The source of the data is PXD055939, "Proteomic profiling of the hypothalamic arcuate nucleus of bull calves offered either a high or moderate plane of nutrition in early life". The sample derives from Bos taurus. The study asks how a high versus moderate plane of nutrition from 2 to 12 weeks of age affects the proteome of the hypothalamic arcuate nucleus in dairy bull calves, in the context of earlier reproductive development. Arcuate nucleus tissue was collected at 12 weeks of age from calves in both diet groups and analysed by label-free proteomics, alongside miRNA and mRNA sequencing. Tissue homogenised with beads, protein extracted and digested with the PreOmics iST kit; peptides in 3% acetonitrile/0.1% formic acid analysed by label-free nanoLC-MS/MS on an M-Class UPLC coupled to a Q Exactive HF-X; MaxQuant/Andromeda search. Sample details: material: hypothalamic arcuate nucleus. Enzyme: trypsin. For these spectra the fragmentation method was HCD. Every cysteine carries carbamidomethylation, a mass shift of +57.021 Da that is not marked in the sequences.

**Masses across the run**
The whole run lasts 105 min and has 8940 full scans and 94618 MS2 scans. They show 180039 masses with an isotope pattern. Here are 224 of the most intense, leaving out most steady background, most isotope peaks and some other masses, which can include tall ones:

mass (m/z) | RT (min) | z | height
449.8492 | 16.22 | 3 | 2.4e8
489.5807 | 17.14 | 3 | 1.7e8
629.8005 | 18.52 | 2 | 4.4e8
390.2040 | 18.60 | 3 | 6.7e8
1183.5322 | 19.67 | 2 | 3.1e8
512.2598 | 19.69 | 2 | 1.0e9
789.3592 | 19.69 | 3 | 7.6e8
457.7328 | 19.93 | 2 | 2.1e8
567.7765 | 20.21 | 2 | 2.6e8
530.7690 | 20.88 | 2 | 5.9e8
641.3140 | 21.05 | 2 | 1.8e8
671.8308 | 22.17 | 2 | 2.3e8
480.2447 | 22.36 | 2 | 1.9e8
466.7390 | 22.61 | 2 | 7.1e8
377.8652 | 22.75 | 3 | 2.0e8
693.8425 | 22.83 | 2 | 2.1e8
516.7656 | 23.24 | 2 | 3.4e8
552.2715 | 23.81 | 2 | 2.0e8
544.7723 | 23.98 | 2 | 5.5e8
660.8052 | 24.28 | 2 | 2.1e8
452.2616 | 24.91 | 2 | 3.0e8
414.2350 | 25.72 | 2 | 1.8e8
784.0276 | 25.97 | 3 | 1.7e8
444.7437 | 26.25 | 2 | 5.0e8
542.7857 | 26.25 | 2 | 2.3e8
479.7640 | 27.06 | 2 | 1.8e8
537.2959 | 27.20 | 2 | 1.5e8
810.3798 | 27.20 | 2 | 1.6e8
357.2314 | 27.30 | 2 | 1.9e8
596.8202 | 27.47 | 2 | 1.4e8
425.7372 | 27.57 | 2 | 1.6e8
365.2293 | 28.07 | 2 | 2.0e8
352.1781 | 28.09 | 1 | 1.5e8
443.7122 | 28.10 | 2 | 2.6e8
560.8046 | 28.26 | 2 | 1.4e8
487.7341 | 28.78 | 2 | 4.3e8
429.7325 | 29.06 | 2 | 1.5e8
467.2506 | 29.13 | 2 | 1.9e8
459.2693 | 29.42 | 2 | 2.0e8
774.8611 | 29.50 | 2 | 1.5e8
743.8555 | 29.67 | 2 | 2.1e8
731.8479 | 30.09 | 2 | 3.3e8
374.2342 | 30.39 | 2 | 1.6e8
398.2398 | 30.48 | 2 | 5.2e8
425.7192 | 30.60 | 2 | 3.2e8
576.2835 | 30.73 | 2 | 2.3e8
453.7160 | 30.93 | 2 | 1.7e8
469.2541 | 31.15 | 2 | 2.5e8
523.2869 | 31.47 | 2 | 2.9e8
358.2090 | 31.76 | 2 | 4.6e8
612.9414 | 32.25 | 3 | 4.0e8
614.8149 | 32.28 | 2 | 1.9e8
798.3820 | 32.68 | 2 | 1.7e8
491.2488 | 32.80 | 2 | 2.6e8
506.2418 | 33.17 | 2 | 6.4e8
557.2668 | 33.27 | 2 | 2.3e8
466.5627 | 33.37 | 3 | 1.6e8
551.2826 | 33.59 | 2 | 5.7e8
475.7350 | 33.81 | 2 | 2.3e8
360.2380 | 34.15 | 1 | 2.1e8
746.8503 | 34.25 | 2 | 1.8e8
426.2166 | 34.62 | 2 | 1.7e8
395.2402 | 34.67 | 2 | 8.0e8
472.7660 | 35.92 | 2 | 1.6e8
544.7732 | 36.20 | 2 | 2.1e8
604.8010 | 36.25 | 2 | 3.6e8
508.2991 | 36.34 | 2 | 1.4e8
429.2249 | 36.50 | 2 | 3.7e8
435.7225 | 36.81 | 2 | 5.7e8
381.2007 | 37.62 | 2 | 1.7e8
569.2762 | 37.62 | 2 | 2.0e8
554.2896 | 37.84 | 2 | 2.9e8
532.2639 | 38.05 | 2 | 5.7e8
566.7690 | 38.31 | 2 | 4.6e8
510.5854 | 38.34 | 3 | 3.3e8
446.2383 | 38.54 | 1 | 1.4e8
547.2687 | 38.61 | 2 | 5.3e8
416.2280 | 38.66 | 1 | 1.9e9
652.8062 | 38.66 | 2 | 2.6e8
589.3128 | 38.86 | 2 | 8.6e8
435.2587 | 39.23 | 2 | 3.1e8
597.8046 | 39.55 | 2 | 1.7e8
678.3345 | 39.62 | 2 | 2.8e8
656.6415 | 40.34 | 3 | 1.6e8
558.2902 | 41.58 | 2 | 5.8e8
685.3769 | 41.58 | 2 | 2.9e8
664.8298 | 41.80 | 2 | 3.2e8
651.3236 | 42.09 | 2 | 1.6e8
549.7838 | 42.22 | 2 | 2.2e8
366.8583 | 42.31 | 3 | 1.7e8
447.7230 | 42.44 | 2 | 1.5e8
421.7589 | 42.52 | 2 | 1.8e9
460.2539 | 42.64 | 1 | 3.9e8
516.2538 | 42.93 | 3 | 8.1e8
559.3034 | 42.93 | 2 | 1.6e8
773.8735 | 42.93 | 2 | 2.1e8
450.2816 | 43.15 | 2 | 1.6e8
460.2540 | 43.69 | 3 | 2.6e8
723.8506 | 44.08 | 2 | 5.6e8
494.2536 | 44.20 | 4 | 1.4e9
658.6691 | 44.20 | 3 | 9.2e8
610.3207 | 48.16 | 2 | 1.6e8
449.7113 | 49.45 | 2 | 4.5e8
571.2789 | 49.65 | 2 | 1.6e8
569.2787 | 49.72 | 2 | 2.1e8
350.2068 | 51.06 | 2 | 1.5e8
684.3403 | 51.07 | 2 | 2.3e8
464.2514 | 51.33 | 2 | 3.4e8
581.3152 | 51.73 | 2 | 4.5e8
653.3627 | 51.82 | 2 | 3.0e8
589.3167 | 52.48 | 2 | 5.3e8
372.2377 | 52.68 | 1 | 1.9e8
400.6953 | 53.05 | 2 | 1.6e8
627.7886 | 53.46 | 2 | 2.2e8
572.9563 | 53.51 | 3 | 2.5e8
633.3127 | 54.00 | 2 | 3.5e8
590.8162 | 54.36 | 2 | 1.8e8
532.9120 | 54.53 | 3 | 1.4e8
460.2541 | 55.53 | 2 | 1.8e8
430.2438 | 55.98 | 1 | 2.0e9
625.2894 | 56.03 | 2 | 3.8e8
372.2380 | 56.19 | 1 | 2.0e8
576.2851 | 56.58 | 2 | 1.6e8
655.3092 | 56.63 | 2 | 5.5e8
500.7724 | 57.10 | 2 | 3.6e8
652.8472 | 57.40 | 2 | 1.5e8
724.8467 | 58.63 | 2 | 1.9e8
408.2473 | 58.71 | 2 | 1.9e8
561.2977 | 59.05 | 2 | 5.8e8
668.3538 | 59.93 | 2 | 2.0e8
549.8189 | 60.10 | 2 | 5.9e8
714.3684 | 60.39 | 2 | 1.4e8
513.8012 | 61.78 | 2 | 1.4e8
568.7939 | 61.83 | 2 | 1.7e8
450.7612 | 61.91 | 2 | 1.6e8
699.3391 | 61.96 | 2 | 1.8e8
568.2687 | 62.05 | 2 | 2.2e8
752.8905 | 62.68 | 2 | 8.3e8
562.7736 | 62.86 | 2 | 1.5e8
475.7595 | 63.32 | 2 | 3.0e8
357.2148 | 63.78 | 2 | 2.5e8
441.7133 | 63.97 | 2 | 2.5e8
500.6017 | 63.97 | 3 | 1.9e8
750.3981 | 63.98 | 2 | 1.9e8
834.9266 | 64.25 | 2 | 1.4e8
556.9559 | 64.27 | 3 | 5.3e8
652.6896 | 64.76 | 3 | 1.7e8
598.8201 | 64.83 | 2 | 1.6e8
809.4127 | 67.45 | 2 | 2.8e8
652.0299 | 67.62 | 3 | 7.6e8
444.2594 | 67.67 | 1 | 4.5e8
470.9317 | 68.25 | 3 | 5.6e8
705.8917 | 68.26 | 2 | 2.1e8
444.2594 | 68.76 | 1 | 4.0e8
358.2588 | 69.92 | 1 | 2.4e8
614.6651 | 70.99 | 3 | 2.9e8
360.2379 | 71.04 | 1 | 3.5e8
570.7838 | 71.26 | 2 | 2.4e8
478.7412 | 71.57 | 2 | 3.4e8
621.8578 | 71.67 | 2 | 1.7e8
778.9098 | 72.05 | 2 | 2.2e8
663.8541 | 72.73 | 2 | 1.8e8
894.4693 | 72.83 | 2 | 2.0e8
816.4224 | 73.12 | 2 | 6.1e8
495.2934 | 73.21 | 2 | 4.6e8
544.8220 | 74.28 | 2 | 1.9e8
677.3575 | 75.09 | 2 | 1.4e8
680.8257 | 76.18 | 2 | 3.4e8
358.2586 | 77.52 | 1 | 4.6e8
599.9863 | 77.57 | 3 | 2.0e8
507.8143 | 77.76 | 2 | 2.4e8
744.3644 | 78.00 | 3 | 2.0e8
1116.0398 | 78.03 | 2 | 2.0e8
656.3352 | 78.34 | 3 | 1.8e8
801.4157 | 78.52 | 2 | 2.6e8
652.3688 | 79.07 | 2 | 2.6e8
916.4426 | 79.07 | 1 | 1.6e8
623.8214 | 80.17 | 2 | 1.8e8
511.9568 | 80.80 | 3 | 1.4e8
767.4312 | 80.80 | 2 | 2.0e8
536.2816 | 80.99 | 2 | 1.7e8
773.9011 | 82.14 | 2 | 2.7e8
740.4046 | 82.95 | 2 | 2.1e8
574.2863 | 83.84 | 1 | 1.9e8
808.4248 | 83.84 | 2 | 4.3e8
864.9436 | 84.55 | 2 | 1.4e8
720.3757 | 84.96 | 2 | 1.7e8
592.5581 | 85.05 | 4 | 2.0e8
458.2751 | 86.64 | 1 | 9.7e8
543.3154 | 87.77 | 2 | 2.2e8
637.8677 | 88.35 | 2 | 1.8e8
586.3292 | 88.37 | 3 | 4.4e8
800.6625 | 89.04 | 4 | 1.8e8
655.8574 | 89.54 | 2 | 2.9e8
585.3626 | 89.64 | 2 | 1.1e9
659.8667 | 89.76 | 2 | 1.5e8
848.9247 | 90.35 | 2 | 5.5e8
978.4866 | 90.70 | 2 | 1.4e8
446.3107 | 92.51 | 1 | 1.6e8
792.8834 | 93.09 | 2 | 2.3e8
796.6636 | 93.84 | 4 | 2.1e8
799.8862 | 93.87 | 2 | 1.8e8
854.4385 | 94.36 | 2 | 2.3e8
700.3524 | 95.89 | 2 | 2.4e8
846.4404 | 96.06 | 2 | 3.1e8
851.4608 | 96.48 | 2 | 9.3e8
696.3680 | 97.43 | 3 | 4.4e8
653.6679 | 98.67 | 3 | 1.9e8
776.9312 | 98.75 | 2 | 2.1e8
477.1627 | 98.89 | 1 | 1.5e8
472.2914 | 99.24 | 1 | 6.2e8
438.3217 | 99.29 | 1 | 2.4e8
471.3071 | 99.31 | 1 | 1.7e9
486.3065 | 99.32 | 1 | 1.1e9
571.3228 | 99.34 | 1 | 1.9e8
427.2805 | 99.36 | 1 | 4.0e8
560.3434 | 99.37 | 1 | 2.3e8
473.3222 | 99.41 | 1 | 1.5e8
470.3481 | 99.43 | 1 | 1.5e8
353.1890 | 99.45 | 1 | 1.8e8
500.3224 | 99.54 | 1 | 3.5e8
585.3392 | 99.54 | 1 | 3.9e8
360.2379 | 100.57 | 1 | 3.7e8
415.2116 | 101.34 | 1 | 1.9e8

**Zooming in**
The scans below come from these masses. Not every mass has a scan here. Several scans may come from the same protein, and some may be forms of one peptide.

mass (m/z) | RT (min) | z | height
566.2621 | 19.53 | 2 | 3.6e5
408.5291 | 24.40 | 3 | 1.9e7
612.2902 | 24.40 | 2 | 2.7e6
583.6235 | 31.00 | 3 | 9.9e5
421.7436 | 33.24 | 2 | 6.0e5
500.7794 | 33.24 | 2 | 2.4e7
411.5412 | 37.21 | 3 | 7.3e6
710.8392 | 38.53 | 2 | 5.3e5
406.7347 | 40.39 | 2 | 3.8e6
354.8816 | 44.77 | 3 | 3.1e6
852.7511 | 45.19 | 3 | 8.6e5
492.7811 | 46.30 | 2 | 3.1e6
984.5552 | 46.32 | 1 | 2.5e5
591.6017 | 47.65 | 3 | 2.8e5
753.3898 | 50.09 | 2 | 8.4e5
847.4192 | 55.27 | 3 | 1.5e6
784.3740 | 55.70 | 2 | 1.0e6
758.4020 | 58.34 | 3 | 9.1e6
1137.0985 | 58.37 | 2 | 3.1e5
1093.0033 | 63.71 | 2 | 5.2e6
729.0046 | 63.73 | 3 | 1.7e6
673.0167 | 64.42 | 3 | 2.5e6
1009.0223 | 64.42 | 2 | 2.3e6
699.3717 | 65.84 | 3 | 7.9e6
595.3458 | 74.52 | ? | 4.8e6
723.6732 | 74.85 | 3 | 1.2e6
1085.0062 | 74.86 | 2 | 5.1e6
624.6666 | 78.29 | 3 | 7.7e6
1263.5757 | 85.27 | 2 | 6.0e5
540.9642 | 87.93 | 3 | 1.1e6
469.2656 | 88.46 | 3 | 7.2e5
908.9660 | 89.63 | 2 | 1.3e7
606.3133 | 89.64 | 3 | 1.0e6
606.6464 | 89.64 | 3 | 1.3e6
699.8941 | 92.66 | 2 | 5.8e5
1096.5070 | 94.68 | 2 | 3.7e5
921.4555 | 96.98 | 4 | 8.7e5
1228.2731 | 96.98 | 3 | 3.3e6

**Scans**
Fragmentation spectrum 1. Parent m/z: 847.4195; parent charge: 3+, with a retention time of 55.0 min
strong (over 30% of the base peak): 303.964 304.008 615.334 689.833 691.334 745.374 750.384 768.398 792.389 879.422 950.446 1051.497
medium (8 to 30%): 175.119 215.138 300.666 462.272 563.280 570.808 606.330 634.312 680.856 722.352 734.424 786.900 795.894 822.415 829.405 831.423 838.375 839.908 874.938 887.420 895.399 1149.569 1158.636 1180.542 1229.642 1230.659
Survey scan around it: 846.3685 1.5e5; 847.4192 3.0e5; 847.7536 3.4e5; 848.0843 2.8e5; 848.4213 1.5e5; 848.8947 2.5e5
Proposed peptide: ELGSGPARPPPVAMETASTGASDVSR (very high, 99%)
Peak assignments:
- 175.119: y1
- 215.138: a2
- 462.272: internal PPPVA
- 563.280: y5
- 570.808: b12-H2O(2+)
- 606.330: b13-H2O(2+)
- 615.334: b13(2+)
- 634.312: y6
- 680.856: b14(2+)
- 691.334: y7
- 745.374: b15(2+)
- 750.384: b8-H2O
- 768.398: b8
- 786.900: b16-H2O(2+)
- 792.389: y8
- 795.894: b16(2+)
- 822.415: b17-H2O(2+)
- 829.405: y17-H2O(2+)
- 831.423: b17(2+)
- 874.938: b18(2+)
- 879.422: y9
- 950.446: y10
- 1051.497: y11
- 1149.569: y24(2+)
- 1158.636: b12
- 1180.542: y12
- 1229.642: b13

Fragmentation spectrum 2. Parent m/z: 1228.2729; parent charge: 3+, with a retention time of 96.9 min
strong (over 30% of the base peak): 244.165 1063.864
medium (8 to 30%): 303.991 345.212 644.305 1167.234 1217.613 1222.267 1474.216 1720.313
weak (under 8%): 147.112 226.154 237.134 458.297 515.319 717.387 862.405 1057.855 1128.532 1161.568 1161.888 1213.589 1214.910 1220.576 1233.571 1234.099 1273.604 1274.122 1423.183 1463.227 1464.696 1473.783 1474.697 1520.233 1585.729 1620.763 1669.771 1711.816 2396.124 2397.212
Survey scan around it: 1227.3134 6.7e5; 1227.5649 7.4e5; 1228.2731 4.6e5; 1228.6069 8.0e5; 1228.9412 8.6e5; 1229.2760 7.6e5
Proposed peptide: [Acetyl]-AAPPDPRDELLPLAGPGSQWLGDRGEGEDEAVTPK (high, 90%)
Peak assignments:
- 147.112: y1
- 226.154: y2-H2O
- 244.165: y2
- 345.212: y3
- 515.319: y5
- 644.305: y12(2+)
- 862.405: b8
- 1128.532: y22(2+)
- 1217.613: b11
- 1222.267: precursor-H2O(3+)
- 1520.233: b29(2+)
- 1711.816: b33-NH3(2+)
- 1720.313: b33(2+)

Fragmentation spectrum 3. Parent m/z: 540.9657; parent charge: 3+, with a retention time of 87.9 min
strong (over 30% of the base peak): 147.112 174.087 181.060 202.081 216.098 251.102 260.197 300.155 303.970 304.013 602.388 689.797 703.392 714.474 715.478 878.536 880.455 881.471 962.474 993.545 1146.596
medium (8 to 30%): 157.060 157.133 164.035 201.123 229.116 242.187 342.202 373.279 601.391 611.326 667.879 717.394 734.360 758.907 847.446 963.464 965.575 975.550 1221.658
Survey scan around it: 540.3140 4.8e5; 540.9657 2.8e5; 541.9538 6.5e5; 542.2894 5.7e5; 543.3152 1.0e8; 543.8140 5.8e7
Proposed peptide: SQAIDLLYWRDIK (very high, 99%)
Peak assignments:
- 147.112: y1
- 216.098: b2
- 242.187: y2-H2O
- 260.197: y2
- 300.155: internal AID
- 342.202: internal IDL
- 611.326: y9(2+)
- 667.879: y10(2+)
- 703.392: y11(2+)
- 717.394: y5
- 758.907: y12-NH3(2+)
- 880.455: y6
- 975.550: y7-H2O
- 993.545: y7
- 1221.658: y9

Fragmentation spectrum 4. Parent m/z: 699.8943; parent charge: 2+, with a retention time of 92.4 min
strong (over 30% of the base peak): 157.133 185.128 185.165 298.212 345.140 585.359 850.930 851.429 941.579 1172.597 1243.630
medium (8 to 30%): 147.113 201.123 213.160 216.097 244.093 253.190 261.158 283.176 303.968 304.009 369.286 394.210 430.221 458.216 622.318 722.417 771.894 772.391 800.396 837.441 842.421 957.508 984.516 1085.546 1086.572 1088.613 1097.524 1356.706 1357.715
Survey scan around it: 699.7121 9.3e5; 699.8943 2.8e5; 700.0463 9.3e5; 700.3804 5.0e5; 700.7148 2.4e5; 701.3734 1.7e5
Proposed peptide: GPGVM[Oxidation]PPLLFLNK (high, 90%)
Peak assignments:
- 147.113: y1
- 261.158: y2
- 394.210: b5-CH4SO
- 941.579: y8
- 1088.613: y9

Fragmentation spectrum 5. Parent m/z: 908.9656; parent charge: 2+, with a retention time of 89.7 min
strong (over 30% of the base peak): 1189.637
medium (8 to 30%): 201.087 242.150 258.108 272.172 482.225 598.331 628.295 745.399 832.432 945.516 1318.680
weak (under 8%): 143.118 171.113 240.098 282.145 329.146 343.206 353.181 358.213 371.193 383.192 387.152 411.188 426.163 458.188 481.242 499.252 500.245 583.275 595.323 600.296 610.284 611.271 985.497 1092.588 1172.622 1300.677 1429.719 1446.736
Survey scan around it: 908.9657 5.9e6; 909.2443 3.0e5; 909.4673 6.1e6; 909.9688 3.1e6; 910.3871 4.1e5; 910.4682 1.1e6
Proposed peptide: GLAEQEPFLSFPSAAPR (very high, 99%)
Peak assignments:
- 143.118: a2
- 171.113: b2
- 201.087: internal AE
- 240.098: internal EQ-H2O
- 242.150: b3
- 258.108: internal EQ
- 272.172: y2
- 329.146: internal AEQ
- 343.206: y3
- 353.181: b4-H2O
- 358.213: internal PFL
- 371.193: b4
- 387.152: internal EQE
- 458.188: internal AEQE
- 481.242: b5-H2O
- 482.225: b5-NH3
- 499.252: b5
- 595.323: y11(2+)
- 598.331: y6
- 600.296: a6
- 610.284: b6-H2O
- 611.271: b6-NH3
- 628.295: b6
- 745.399: y7
- 832.432: y8
- 945.516: y9
- 985.497: b9
- 1092.588: y10
- 1189.637: y11
- 1300.677: y12-H2O
- 1318.680: y12
- 1429.719: y13-NH3
- 1446.736: y13

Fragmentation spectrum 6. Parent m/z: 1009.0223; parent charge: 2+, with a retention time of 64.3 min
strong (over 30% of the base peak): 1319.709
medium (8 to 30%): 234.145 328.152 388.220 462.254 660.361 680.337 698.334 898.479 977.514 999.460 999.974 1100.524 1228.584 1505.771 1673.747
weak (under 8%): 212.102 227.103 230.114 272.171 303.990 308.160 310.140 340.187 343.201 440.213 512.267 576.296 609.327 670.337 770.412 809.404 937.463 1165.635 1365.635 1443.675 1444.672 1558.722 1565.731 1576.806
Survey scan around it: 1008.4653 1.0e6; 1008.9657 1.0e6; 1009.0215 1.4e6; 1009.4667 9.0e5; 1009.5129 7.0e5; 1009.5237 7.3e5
Proposed peptide: PETLAGEPGPGLGAGVAEAAPR (high, 90%)
Peak assignments:
- 212.102: internal GPG
- 227.103: b2
- 272.171: y2
- 310.140: b3-H2O
- 328.152: b3
- 512.267: b5
- 660.361: y15(2+)
- 670.337: a7
- 680.337: b7-H2O
- 698.334: b7
- 770.412: y8
- 898.479: y10
- 1165.635: y13
- 1319.709: y15
- 1505.771: y17
- 1576.806: y18

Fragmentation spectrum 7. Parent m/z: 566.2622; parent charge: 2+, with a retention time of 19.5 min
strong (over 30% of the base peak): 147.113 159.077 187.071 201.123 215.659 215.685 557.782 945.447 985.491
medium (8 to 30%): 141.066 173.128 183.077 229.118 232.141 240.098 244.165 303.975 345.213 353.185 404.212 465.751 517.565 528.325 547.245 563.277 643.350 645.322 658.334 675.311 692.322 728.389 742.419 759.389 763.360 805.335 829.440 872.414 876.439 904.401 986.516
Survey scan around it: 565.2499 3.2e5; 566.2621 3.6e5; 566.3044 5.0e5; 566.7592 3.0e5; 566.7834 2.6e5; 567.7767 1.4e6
Relative to scan 2, the neutral mass is about 2551.29 Da lighter. Shared peaks include scan 2's y1, y2 and y3.
Proposed peptide: GEGEDEAVTPK (very high, 99%)
Peak assignments:
- 147.113: y1
- 159.077: a2
- 187.071: b2
- 244.165: y2
- 345.213: y3
- 759.389: y7
- 945.447: y9

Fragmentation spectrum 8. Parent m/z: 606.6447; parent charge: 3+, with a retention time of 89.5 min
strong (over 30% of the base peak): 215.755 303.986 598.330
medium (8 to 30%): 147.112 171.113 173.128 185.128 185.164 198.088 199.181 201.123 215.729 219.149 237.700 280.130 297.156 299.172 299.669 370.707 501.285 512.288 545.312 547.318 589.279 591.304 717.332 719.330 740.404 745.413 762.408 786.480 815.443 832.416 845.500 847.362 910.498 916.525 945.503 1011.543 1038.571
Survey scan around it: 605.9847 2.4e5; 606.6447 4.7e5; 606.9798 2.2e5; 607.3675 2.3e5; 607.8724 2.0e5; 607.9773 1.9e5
Proposed peptide: GLAEQEPFLSFPSAAPR as its M+1 isotope (moderate, 80%)
Peak assignments:
- 171.113: b2
- 299.669: y6(2+)
- 501.285: y5
- 598.330: y6
- 745.413: y7
- 832.416: y8
- 945.503: y9

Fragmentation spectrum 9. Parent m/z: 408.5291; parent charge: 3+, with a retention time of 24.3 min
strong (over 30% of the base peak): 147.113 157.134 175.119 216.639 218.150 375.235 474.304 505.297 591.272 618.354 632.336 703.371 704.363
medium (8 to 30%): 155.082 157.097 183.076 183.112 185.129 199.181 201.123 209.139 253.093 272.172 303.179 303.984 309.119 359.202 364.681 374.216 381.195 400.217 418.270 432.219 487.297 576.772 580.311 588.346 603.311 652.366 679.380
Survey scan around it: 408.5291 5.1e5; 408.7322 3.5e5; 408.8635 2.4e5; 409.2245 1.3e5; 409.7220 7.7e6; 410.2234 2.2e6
Proposed peptide: AM[Oxidation]DHTFSTVAK (very high, 99%)
Peak assignments:
- 147.113: y1
- 155.082: b2-CH4SO
- 201.123: y2-NH3
- 218.150: y2
- 418.270: y4
- 505.297: y5
- 576.772: y10(2+)
- 652.366: y6

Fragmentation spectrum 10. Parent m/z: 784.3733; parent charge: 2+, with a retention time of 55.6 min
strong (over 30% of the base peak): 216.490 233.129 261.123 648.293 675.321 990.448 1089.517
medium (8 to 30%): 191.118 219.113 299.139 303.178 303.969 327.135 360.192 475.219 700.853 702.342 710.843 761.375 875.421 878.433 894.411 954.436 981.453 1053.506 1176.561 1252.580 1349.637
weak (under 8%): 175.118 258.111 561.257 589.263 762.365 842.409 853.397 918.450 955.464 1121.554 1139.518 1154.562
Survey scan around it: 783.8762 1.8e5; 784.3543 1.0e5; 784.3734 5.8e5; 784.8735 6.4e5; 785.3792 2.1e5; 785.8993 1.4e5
Proposed peptide: FAPYVDNISEEQR (very high, 99%)
Peak assignments:
- 175.118: y1
- 191.118: a2
- 219.113: b2
- 233.129: internal PY-CO
- 258.111: internal EQ
- 261.123: internal PY
- 303.178: y2
- 360.192: internal PYV
- 475.219: internal PYVD
- 561.257: y4
- 589.263: internal PYVDN
- 648.293: y5
- 675.321: y11(2+)
- 702.342: internal PYVDNI
- 710.843: y12(2+)
- 761.375: y6
- 875.421: y7
- 990.448: y8
- 1089.517: y9
- 1252.580: y10
- 1349.637: y11

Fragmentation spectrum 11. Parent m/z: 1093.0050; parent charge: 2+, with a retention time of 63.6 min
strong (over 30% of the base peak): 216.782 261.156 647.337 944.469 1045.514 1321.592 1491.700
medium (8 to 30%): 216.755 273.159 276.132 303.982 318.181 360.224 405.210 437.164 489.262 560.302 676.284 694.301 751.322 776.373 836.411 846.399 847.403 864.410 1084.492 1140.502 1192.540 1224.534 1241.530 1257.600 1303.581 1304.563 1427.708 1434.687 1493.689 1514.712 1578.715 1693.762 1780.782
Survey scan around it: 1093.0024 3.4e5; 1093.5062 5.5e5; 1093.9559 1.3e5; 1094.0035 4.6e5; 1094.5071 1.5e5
Proposed peptide: GLFSSDSGIEM[Oxidation]TPAESAEVNK (very high, 99%)
Peak assignments:
- 261.156: y2
- 318.181: b3
- 360.224: y3
- 405.210: b4
- 437.164: internal FSSD
- 489.262: y4
- 560.302: y5
- 647.337: y6
- 676.284: b7-H2O
- 694.301: b7
- 751.322: b8
- 776.373: y7
- 836.411: a9
- 846.399: b9-H2O
- 847.403: y8
- 864.410: b9
- 944.469: y9
- 1045.514: y10
- 1084.492: precursor-NH3(2+)
- 1140.502: b11
- 1192.540: y11
- 1241.530: b12
- 1257.600: y12-CH4SO
- 1303.581: y12-H2O
- 1304.563: y12-NH3
- 1321.592: y12
- 1427.708: y14-CH4SO
- 1434.687: y13
- 1491.700: y14
- 1578.715: y15
- 1693.762: y16
- 1780.782: y17

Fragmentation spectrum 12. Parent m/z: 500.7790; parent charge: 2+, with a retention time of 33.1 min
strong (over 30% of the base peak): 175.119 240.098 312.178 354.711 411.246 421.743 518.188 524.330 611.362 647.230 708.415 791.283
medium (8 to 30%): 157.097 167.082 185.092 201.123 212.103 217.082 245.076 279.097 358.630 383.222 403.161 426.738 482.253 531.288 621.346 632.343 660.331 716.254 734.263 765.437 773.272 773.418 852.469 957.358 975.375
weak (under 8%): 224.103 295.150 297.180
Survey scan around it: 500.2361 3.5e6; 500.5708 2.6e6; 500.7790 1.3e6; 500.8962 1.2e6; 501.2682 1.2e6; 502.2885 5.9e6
Proposed peptide: SAPLM[Oxidation]AAPVK (low, 60%)
Peak assignments:
- 421.743: y8(2+)
- 632.343: y6

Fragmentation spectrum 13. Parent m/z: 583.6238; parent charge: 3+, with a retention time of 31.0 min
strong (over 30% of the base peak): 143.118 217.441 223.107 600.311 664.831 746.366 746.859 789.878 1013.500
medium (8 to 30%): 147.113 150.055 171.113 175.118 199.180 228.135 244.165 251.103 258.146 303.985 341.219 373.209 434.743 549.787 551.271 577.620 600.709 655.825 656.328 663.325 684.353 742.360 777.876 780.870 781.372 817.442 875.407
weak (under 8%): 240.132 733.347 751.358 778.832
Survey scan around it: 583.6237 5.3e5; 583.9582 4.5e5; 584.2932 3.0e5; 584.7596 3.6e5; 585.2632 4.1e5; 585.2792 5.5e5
Proposed peptide: GLSYETTESPRPAGQR (high, 90%)
Peak assignments:
- 143.118: a2
- 171.113: b2
- 175.118: y1
- 223.107: internal SY-CO
- 240.132: b3-H2O
- 251.103: internal SY
- 258.146: b3
- 434.743: y8(2+)
- 549.787: y10(2+)
- 577.620: precursor-H2O(3+)
- 600.311: y11(2+)
- 655.825: y12-H2O(2+)
- 656.328: y12-NH3(2+)
- 664.831: y12(2+)
- 746.366: y13(2+)
- 780.870: y14-H2O(2+)
- 781.372: y14-NH3(2+)
- 789.878: y14(2+)

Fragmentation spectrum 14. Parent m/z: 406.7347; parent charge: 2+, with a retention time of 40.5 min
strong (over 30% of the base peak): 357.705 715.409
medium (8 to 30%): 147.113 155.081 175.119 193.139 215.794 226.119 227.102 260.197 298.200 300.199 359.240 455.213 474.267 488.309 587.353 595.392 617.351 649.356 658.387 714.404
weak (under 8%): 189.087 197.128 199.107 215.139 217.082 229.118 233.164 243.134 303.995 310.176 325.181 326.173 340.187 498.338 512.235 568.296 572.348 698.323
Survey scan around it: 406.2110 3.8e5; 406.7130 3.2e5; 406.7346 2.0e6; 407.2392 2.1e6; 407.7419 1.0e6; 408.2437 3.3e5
Proposed peptide: PGALDAIR (very high, 99%)
Peak assignments:
- 155.081: b2
- 175.119: y1
- 226.119: b3
- 359.240: y3
- 474.267: y4
- 587.353: y5
- 658.387: y6
- 715.409: y7

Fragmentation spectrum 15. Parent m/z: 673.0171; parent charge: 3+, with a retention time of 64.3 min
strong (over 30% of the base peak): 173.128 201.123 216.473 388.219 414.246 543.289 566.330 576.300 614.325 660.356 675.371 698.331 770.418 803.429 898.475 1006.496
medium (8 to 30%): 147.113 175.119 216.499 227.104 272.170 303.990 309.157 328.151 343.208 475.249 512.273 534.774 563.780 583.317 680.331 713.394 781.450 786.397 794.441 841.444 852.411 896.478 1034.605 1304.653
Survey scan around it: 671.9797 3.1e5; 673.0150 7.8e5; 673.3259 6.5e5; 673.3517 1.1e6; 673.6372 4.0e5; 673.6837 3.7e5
The same neutral mass as scan 6, in a different charge state and at about the same time. The peaks in common include scan 6's b2, b3, b5, b7, y2, y8, y10 and y15(2+).
Proposed peptide: PETLAGEPGPGLGAGVAEAAPR (very high, 99%)
Peak assignments:
- 175.119: y1
- 227.104: b2
- 272.170: y2
- 309.157: internal PGPG
- 328.151: b3
- 343.208: y3
- 414.246: y4
- 512.273: b5
- 543.289: y5
- 583.317: y13(2+)
- 614.325: y6
- 660.356: y15(2+)
- 680.331: b7-H2O
- 698.331: b7
- 713.394: y7
- 770.418: y8
- 841.444: y9
- 852.411: b9
- 898.475: y10
- 1006.496: b11
- 1304.653: b15

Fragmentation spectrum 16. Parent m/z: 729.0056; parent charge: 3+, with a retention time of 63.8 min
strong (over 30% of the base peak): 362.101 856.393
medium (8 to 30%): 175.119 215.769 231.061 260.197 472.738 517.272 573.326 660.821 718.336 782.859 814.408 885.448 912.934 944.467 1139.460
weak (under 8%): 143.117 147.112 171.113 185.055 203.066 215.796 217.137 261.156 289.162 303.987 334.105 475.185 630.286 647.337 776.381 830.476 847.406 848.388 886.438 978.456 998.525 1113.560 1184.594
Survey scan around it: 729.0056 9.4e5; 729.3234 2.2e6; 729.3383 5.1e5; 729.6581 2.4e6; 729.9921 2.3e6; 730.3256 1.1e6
Same neutral mass as scan 11, in a different charge state and at about the same time. The peaks in common include scan 11's y2, y6, y7 and y9.
Proposed peptide: GLFSSDSGIEM[Oxidation]TPAESAEVNK (high, 90%)
Peak assignments:
- 143.117: a2
- 147.112: y1
- 171.113: b2
- 261.156: y2
- 472.738: y9(2+)
- 647.337: y6
- 776.381: y7
- 944.467: y9
Looks chimeric with: SGQADLAAIYYER (2+, m/z 728.86): y1 175.119, y4 630.286, y6 814.408, y7 885.448, y8 998.525, y9 1113.560, y10 1184.594

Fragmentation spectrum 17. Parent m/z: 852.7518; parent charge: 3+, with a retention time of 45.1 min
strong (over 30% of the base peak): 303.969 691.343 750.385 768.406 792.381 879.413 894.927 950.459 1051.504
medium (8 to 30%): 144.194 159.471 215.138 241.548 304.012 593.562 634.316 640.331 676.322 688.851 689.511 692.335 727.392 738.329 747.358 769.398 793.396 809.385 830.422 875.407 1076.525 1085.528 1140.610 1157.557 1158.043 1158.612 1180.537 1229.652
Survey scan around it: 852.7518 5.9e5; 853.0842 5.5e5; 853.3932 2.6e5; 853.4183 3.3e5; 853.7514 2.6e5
Compared with scan 1, the neutral mass is about 16.00 Da heavier. The peaks in common include that scan's b13, y6, y7, y8, y9, y10, y11 and y12. Moved by the same mass, divided by the ion's charge: scan 1's b14(2+) to 688.851, y24(2+) to 1157.557.
Proposed peptide: ELGSGPARPPPVAM[Oxidation]ETASTGASDVSR (high, 90%)
Peak assignments:
- 215.138: a2
- 634.316: y6
- 688.851: b14(2+)
- 691.343: y7
- 750.385: b8-H2O
- 768.406: b8
- 792.381: y8
- 830.422: b17-H2O(2+)
- 879.413: y9
- 894.927: y18(2+)
- 950.459: y10
- 1051.504: y11
- 1076.525: y22-H2O(2+)
- 1085.528: y22(2+)
- 1140.610: b12-H2O
- 1157.557: y24(2+)
- 1158.612: b12
- 1180.537: y12
- 1229.652: b13

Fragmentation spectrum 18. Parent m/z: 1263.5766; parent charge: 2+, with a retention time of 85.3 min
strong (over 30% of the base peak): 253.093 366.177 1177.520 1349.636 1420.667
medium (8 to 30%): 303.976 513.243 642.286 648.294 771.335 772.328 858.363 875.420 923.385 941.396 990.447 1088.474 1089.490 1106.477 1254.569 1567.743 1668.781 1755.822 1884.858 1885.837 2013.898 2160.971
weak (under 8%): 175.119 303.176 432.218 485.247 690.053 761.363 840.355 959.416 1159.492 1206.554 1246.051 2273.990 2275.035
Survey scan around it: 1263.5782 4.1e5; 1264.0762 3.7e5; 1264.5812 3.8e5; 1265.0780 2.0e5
Compared with scan 10, the neutral mass is about 958.41 Da heavier. Shared peaks include scan 10's y1, y2, y5, y7, y8 and y11. Shifted by that mass: scan 10's b2 to 1177.520 (b10 here).
Proposed peptide: DHLFEESTFAPYVDNISEEQR (very high, 99%)
Peak assignments:
- 175.119: y1
- 253.093: b2
- 303.176: y2
- 366.177: b3
- 432.218: y3
- 485.247: a4
- 513.243: b4
- 642.286: b5
- 648.294: y5
- 771.335: b6
- 840.355: b7-H2O
- 858.363: b7
- 875.420: y7
- 941.396: b8-H2O
- 959.416: b8
- 990.447: y8
- 1088.474: b9-H2O
- 1106.477: b9
- 1159.492: b10-H2O
- 1177.520: b10
- 1254.569: precursor-H2O(2+)
- 1349.636: y11
- 1420.667: y12
- 1567.743: y13
- 1668.781: y14
- 1755.822: y15
- 1884.858: y16
- 2013.898: y17
- 2160.971: y18

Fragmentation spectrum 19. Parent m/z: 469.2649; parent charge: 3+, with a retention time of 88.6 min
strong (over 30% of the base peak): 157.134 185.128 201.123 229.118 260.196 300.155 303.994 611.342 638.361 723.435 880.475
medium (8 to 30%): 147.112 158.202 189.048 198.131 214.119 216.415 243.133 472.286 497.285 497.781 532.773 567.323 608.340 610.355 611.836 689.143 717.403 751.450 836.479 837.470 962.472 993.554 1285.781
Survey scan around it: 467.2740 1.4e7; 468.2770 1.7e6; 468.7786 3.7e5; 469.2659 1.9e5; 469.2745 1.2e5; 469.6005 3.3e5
Against scan 3, the neutral mass is about 215.10 Da lighter. The peaks in common include scan 3's y1, y2, y5, y6 and y7.
Proposed peptide: AIDLLYWRDIK (very high, 99%)
Peak assignments:
- 147.112: y1
- 157.134: a2
- 185.128: b2
- 201.123: internal ID-CO
- 229.118: internal ID
- 260.196: y2
- 300.155: b3
- 497.285: y7(2+)
- 611.342: y9(2+)
- 717.403: y5
- 880.475: y6
- 993.554: y7

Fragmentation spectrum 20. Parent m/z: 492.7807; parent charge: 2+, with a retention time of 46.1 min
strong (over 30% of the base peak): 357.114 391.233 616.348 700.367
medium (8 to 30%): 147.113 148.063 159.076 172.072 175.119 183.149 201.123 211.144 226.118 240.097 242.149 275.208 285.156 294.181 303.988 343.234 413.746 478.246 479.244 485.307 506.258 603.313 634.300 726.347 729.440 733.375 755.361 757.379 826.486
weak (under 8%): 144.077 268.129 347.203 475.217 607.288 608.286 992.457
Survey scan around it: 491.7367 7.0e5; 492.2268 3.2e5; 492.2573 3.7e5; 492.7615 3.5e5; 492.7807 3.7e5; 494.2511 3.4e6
Proposed peptide: SAPLMAAPVK (very high, 99%)
Peak assignments:
- 147.113: y1
- 159.076: b2
- 343.234: y3
- 413.746: y8(2+)
- 485.307: y5
- 616.348: y6
- 826.486: y8
Looks chimeric with: NGLPPPDFK (2+, m/z 492.76): b2 172.072, b3 285.156, y2 294.181, y4 506.258, y5 603.313, y6 700.367

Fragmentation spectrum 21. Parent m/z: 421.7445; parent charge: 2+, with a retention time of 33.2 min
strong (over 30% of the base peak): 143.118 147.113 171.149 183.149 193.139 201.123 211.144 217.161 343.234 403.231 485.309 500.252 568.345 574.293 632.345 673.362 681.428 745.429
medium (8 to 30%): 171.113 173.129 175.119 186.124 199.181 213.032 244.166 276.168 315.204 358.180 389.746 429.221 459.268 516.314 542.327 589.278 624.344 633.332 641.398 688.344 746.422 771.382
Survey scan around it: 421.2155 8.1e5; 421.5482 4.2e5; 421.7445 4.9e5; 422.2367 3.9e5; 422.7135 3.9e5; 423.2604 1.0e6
Against scan 20, this peptide measures about 142.07 Da lighter. Recurring here: that scan's y1, y3 and y5.
Proposed peptide: PLM[Oxidation]AAPVK (very high, 99%)
Peak assignments:
- 147.113: y1
- 183.149: a2
- 211.144: b2
- 343.234: y3
- 358.180: b3
- 389.746: precursor-CH4SO(2+)
- 429.221: b4
- 485.309: y5
- 500.252: b5
- 568.345: y6-CH4SO
- 632.345: y6
- 681.428: y7-CH4SO
- 745.429: y7

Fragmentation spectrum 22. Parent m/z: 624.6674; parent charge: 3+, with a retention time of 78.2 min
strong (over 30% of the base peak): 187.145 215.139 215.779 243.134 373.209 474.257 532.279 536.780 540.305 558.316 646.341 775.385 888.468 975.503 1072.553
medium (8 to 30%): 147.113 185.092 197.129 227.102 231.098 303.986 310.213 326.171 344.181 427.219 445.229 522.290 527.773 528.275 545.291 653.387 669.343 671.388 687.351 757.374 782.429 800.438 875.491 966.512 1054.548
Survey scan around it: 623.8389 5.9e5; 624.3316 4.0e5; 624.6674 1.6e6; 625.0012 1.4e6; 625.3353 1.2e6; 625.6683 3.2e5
Proposed peptide: ITLTEIEPSIETATPEK (very high, 99%)
Peak assignments:
- 147.113: y1
- 185.092: internal PS
- 187.145: a2
- 197.129: b2-H2O
- 215.139: b2
- 227.102: internal EP
- 231.098: internal TE
- 243.134: internal EI
- 310.213: b3-H2O
- 326.171: internal LTE-H2O
- 344.181: internal LTE
- 373.209: y3
- 427.219: internal IEPS
- 445.229: internal TLTE
- 474.257: y4
- 527.773: y10-H2O(2+)
- 528.275: y10-H2O(2+) M+1
- 536.780: y10(2+)
- 540.305: b5-H2O
- 545.291: y5
- 558.316: b5
- 646.341: y6
- 653.387: b6-H2O
- 757.374: y7-H2O
- 775.385: y7
- 782.429: b7-H2O
- 800.438: b7
- 888.468: y8
- 966.512: b9-H2O
- 975.503: y9
- 1054.548: y10-H2O
- 1072.553: y10

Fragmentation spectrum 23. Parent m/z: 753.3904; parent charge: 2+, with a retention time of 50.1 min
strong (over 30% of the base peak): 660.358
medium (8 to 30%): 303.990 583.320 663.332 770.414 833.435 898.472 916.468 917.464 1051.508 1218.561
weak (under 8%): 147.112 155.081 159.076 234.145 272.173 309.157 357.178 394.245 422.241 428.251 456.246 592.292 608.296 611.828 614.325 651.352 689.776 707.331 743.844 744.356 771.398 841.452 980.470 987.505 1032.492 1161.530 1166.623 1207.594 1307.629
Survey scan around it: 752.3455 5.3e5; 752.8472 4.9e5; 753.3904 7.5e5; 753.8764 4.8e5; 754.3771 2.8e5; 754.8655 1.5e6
Against scan 15, the neutral mass is about 511.26 Da lighter. Shared peaks include that scan's y2, y6, y8, y9, y10, y13(2+) and y15(2+).
Proposed peptide: GEPGPGLGAGVAEAAPR (very high, 99%)
Peak assignments:
- 155.081: internal PG
- 159.076: a2
- 272.173: y2
- 309.157: internal PGPG
- 357.178: internal GVAE
- 422.241: internal PGPGL
- 583.320: y13(2+)
- 611.828: y14(2+)
- 614.325: y6
- 651.352: y15-H2O(2+)
- 660.358: y15(2+)
- 770.414: y8
- 841.452: y9
- 898.472: y10

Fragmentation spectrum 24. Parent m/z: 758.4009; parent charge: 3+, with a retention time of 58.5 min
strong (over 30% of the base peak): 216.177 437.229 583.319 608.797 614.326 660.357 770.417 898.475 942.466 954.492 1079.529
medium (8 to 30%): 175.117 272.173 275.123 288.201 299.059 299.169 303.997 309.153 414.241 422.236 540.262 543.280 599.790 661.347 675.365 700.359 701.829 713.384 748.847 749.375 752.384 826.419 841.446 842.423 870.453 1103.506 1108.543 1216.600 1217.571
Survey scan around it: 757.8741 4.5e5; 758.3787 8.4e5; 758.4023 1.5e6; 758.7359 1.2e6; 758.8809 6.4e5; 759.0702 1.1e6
Compared with scan 6, this peptide measures about 256.15 Da heavier. The peaks in common include that scan's y2, y8, y10 and y15(2+). Moved by the same mass: that scan's b7 to 954.492 (b10 here).
Proposed peptide: GAKPETLAGEPGPGLGAGVAEAAPR (high, 90%)
Peak assignments:
- 175.117: y1
- 272.173: y2
- 299.169: internal GLGA
- 309.153: internal PGPG
- 414.241: y4
- 422.236: internal PGPGL
- 543.280: y5
- 583.319: y13(2+)
- 614.326: y6
- 660.357: y15(2+)
- 713.384: y7
- 752.384: b17(2+)
- 770.417: y8
- 841.446: y9
- 898.475: y10
- 954.492: b10
- 1108.543: b12

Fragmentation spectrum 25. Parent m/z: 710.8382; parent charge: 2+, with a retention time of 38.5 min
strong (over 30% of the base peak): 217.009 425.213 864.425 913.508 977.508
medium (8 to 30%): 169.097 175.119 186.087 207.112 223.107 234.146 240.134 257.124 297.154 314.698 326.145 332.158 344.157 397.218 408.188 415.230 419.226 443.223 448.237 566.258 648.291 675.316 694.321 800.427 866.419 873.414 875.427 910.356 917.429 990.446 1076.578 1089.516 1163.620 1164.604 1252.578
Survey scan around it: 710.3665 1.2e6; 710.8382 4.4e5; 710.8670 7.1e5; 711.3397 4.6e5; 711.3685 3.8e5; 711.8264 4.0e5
Compared with scan 10, this peptide measures about 147.07 Da lighter. Shared peaks include that scan's y1, y5, y7, y8, y9, y10 and y11(2+).
Proposed peptide: APYVDNISEEQR (very high, 99%)
Peak assignments:
- 169.097: b2
- 175.119: y1
- 332.158: b3
- 648.291: y5
- 675.316: y11(2+)
- 875.427: y7
- 990.446: y8
- 1089.516: y9
- 1252.578: y10

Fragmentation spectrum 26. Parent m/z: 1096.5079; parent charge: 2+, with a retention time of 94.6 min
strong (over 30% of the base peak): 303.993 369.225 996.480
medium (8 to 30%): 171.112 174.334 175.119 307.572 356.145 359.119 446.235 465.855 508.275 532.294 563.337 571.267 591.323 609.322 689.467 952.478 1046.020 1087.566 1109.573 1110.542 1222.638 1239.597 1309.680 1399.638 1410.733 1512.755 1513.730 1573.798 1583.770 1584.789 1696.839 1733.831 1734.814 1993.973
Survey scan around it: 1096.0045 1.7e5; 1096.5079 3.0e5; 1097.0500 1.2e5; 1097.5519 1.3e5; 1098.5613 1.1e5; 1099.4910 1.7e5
Proposed peptide: DGEGVCYTSLISDVYYPPR as its M+1 isotope (very high, 99%)
Peak assignments:
- 175.119: y1
- 359.119: b4
- 369.225: y3
- 532.294: y4
- 996.480: y8
- 1109.573: y9
- 1222.638: y10
- 1309.680: y11
- 1410.733: y12
- 1573.798: y13
- 1733.831: y14

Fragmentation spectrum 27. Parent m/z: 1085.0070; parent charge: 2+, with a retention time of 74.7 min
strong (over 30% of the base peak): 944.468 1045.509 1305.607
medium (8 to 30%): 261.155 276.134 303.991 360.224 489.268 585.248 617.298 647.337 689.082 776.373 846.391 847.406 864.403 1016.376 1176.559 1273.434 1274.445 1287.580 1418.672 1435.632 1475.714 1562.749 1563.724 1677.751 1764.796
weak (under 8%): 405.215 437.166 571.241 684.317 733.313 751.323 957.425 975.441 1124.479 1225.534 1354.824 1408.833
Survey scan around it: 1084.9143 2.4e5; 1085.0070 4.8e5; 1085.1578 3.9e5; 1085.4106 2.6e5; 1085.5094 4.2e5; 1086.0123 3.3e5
Compared with scan 16, this peptide measures about 16.00 Da lighter. The peaks in common include scan 16's y2, y6, y7 and y9.
Proposed peptide: GLFSSDSGIEMTPAESAEVNK (very high, 99%)
Peak assignments:
- 261.155: y2
- 360.224: y3
- 405.215: b4
- 437.166: internal FSSD
- 489.268: y4
- 585.248: internal PAESAE
- 647.337: y6
- 733.313: b8-H2O
- 751.323: b8
- 776.373: y7
- 846.391: b9-H2O
- 847.406: y8
- 864.403: b9
- 944.468: y9
- 975.441: b10-H2O
- 1045.509: y10
- 1124.479: b11
- 1176.559: y11
- 1225.534: b12
- 1287.580: y12-H2O
- 1305.607: y12
- 1418.672: y13
- 1475.714: y14
- 1562.749: y15
- 1677.751: y16
- 1764.796: y17

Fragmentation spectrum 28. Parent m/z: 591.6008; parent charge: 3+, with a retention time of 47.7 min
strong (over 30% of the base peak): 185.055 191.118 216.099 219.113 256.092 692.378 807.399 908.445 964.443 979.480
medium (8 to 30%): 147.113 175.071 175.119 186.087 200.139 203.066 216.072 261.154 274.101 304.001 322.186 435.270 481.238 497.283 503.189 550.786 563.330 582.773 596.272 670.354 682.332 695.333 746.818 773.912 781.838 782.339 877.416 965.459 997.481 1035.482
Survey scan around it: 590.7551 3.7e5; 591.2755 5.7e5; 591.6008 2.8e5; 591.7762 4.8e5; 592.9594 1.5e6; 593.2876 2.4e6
Proposed peptide: HSDYINANYVDGYNK (high, 90%)
Peak assignments:
- 147.113: y1
- 261.154: y2
- 481.238: y4
- 503.189: b4
- 596.272: y5
- 695.333: y6

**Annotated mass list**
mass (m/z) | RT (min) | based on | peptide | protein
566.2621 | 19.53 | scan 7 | GEGEDEAVTPK | RTN1
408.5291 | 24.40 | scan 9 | AM[Oxidation]DHTFSTVAK | RTN1
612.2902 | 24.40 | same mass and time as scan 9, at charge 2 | AM[Oxidation]DHTFSTVAK | RTN1
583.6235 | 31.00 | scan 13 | GLSYETTESPRPAGQR | RTN1
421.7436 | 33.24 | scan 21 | PLM[Oxidation]AAPVK | RTN1
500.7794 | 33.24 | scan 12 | SAPLM[Oxidation]AAPVK (uncertain) | RTN1, if the peptide is right
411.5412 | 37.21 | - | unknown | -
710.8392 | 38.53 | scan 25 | APYVDNISEEQR | RTN1
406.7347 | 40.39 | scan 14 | PGALDAIR | RTN1
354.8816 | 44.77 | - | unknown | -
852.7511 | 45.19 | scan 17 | ELGSGPARPPPVAM[Oxidation]ETASTGASDVSR | RTN1
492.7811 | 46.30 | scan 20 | SAPLMAAPVK | RTN1
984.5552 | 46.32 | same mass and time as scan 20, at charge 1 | SAPLMAAPVK | RTN1
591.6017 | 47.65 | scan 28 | HSDYINANYVDGYNK | PTPRG
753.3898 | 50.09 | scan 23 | GEPGPGLGAGVAEAAPR | RTN1
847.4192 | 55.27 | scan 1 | ELGSGPARPPPVAMETASTGASDVSR | RTN1
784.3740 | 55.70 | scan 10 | FAPYVDNISEEQR | RTN1
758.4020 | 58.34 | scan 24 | GAKPETLAGEPGPGLGAGVAEAAPR | RTN1
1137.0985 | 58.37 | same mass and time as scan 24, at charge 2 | GAKPETLAGEPGPGLGAGVAEAAPR | RTN1
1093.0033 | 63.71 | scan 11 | GLFSSDSGIEM[Oxidation]TPAESAEVNK | RTN1
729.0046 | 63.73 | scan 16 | GLFSSDSGIEM[Oxidation]TPAESAEVNK | RTN1
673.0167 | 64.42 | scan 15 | PETLAGEPGPGLGAGVAEAAPR | RTN1
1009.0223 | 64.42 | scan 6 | PETLAGEPGPGLGAGVAEAAPR | RTN1
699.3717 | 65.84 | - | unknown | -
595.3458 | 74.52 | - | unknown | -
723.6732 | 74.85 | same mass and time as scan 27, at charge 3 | GLFSSDSGIEMTPAESAEVNK | RTN1
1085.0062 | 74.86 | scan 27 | GLFSSDSGIEMTPAESAEVNK | RTN1
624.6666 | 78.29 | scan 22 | ITLTEIEPSIETATPEK | RTN1
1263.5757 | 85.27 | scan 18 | DHLFEESTFAPYVDNISEEQR | RTN1
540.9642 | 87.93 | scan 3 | SQAIDLLYWRDIK | a variant or close relative of RTN1
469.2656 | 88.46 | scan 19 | AIDLLYWRDIK | RTN1
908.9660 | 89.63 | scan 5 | GLAEQEPFLSFPSAAPR | RTN1
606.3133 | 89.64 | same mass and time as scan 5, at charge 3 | GLAEQEPFLSFPSAAPR | RTN1
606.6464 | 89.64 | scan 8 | GLAEQEPFLSFPSAAPR as its M+1 isotope (uncertain) | RTN1, if the peptide is right
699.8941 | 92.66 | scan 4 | GPGVM[Oxidation]PPLLFLNK | RTN1
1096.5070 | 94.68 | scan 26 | DGEGVCYTSLISDVYYPPR as its M+1 isotope | RTN1
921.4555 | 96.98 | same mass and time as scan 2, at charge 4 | [Acetyl]-AAPPDPRDELLPLAGPGSQWLGDRGEGEDEAVTPK | RTN1
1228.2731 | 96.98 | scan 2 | [Acetyl]-AAPPDPRDELLPLAGPGSQWLGDRGEGEDEAVTPK | RTN1

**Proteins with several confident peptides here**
- Scans 1, 2, 3, 4, 5, 6, 7, 9, 10, 11, 13, 14, 15, 16, 17, 18, 19, 20, 21, 22, 23, 24, 25, 26 and 27: 21 peptides of Reticulon (RTN1, E1BP30) or of its close relatives. Scans 8 and 12 may belong here too.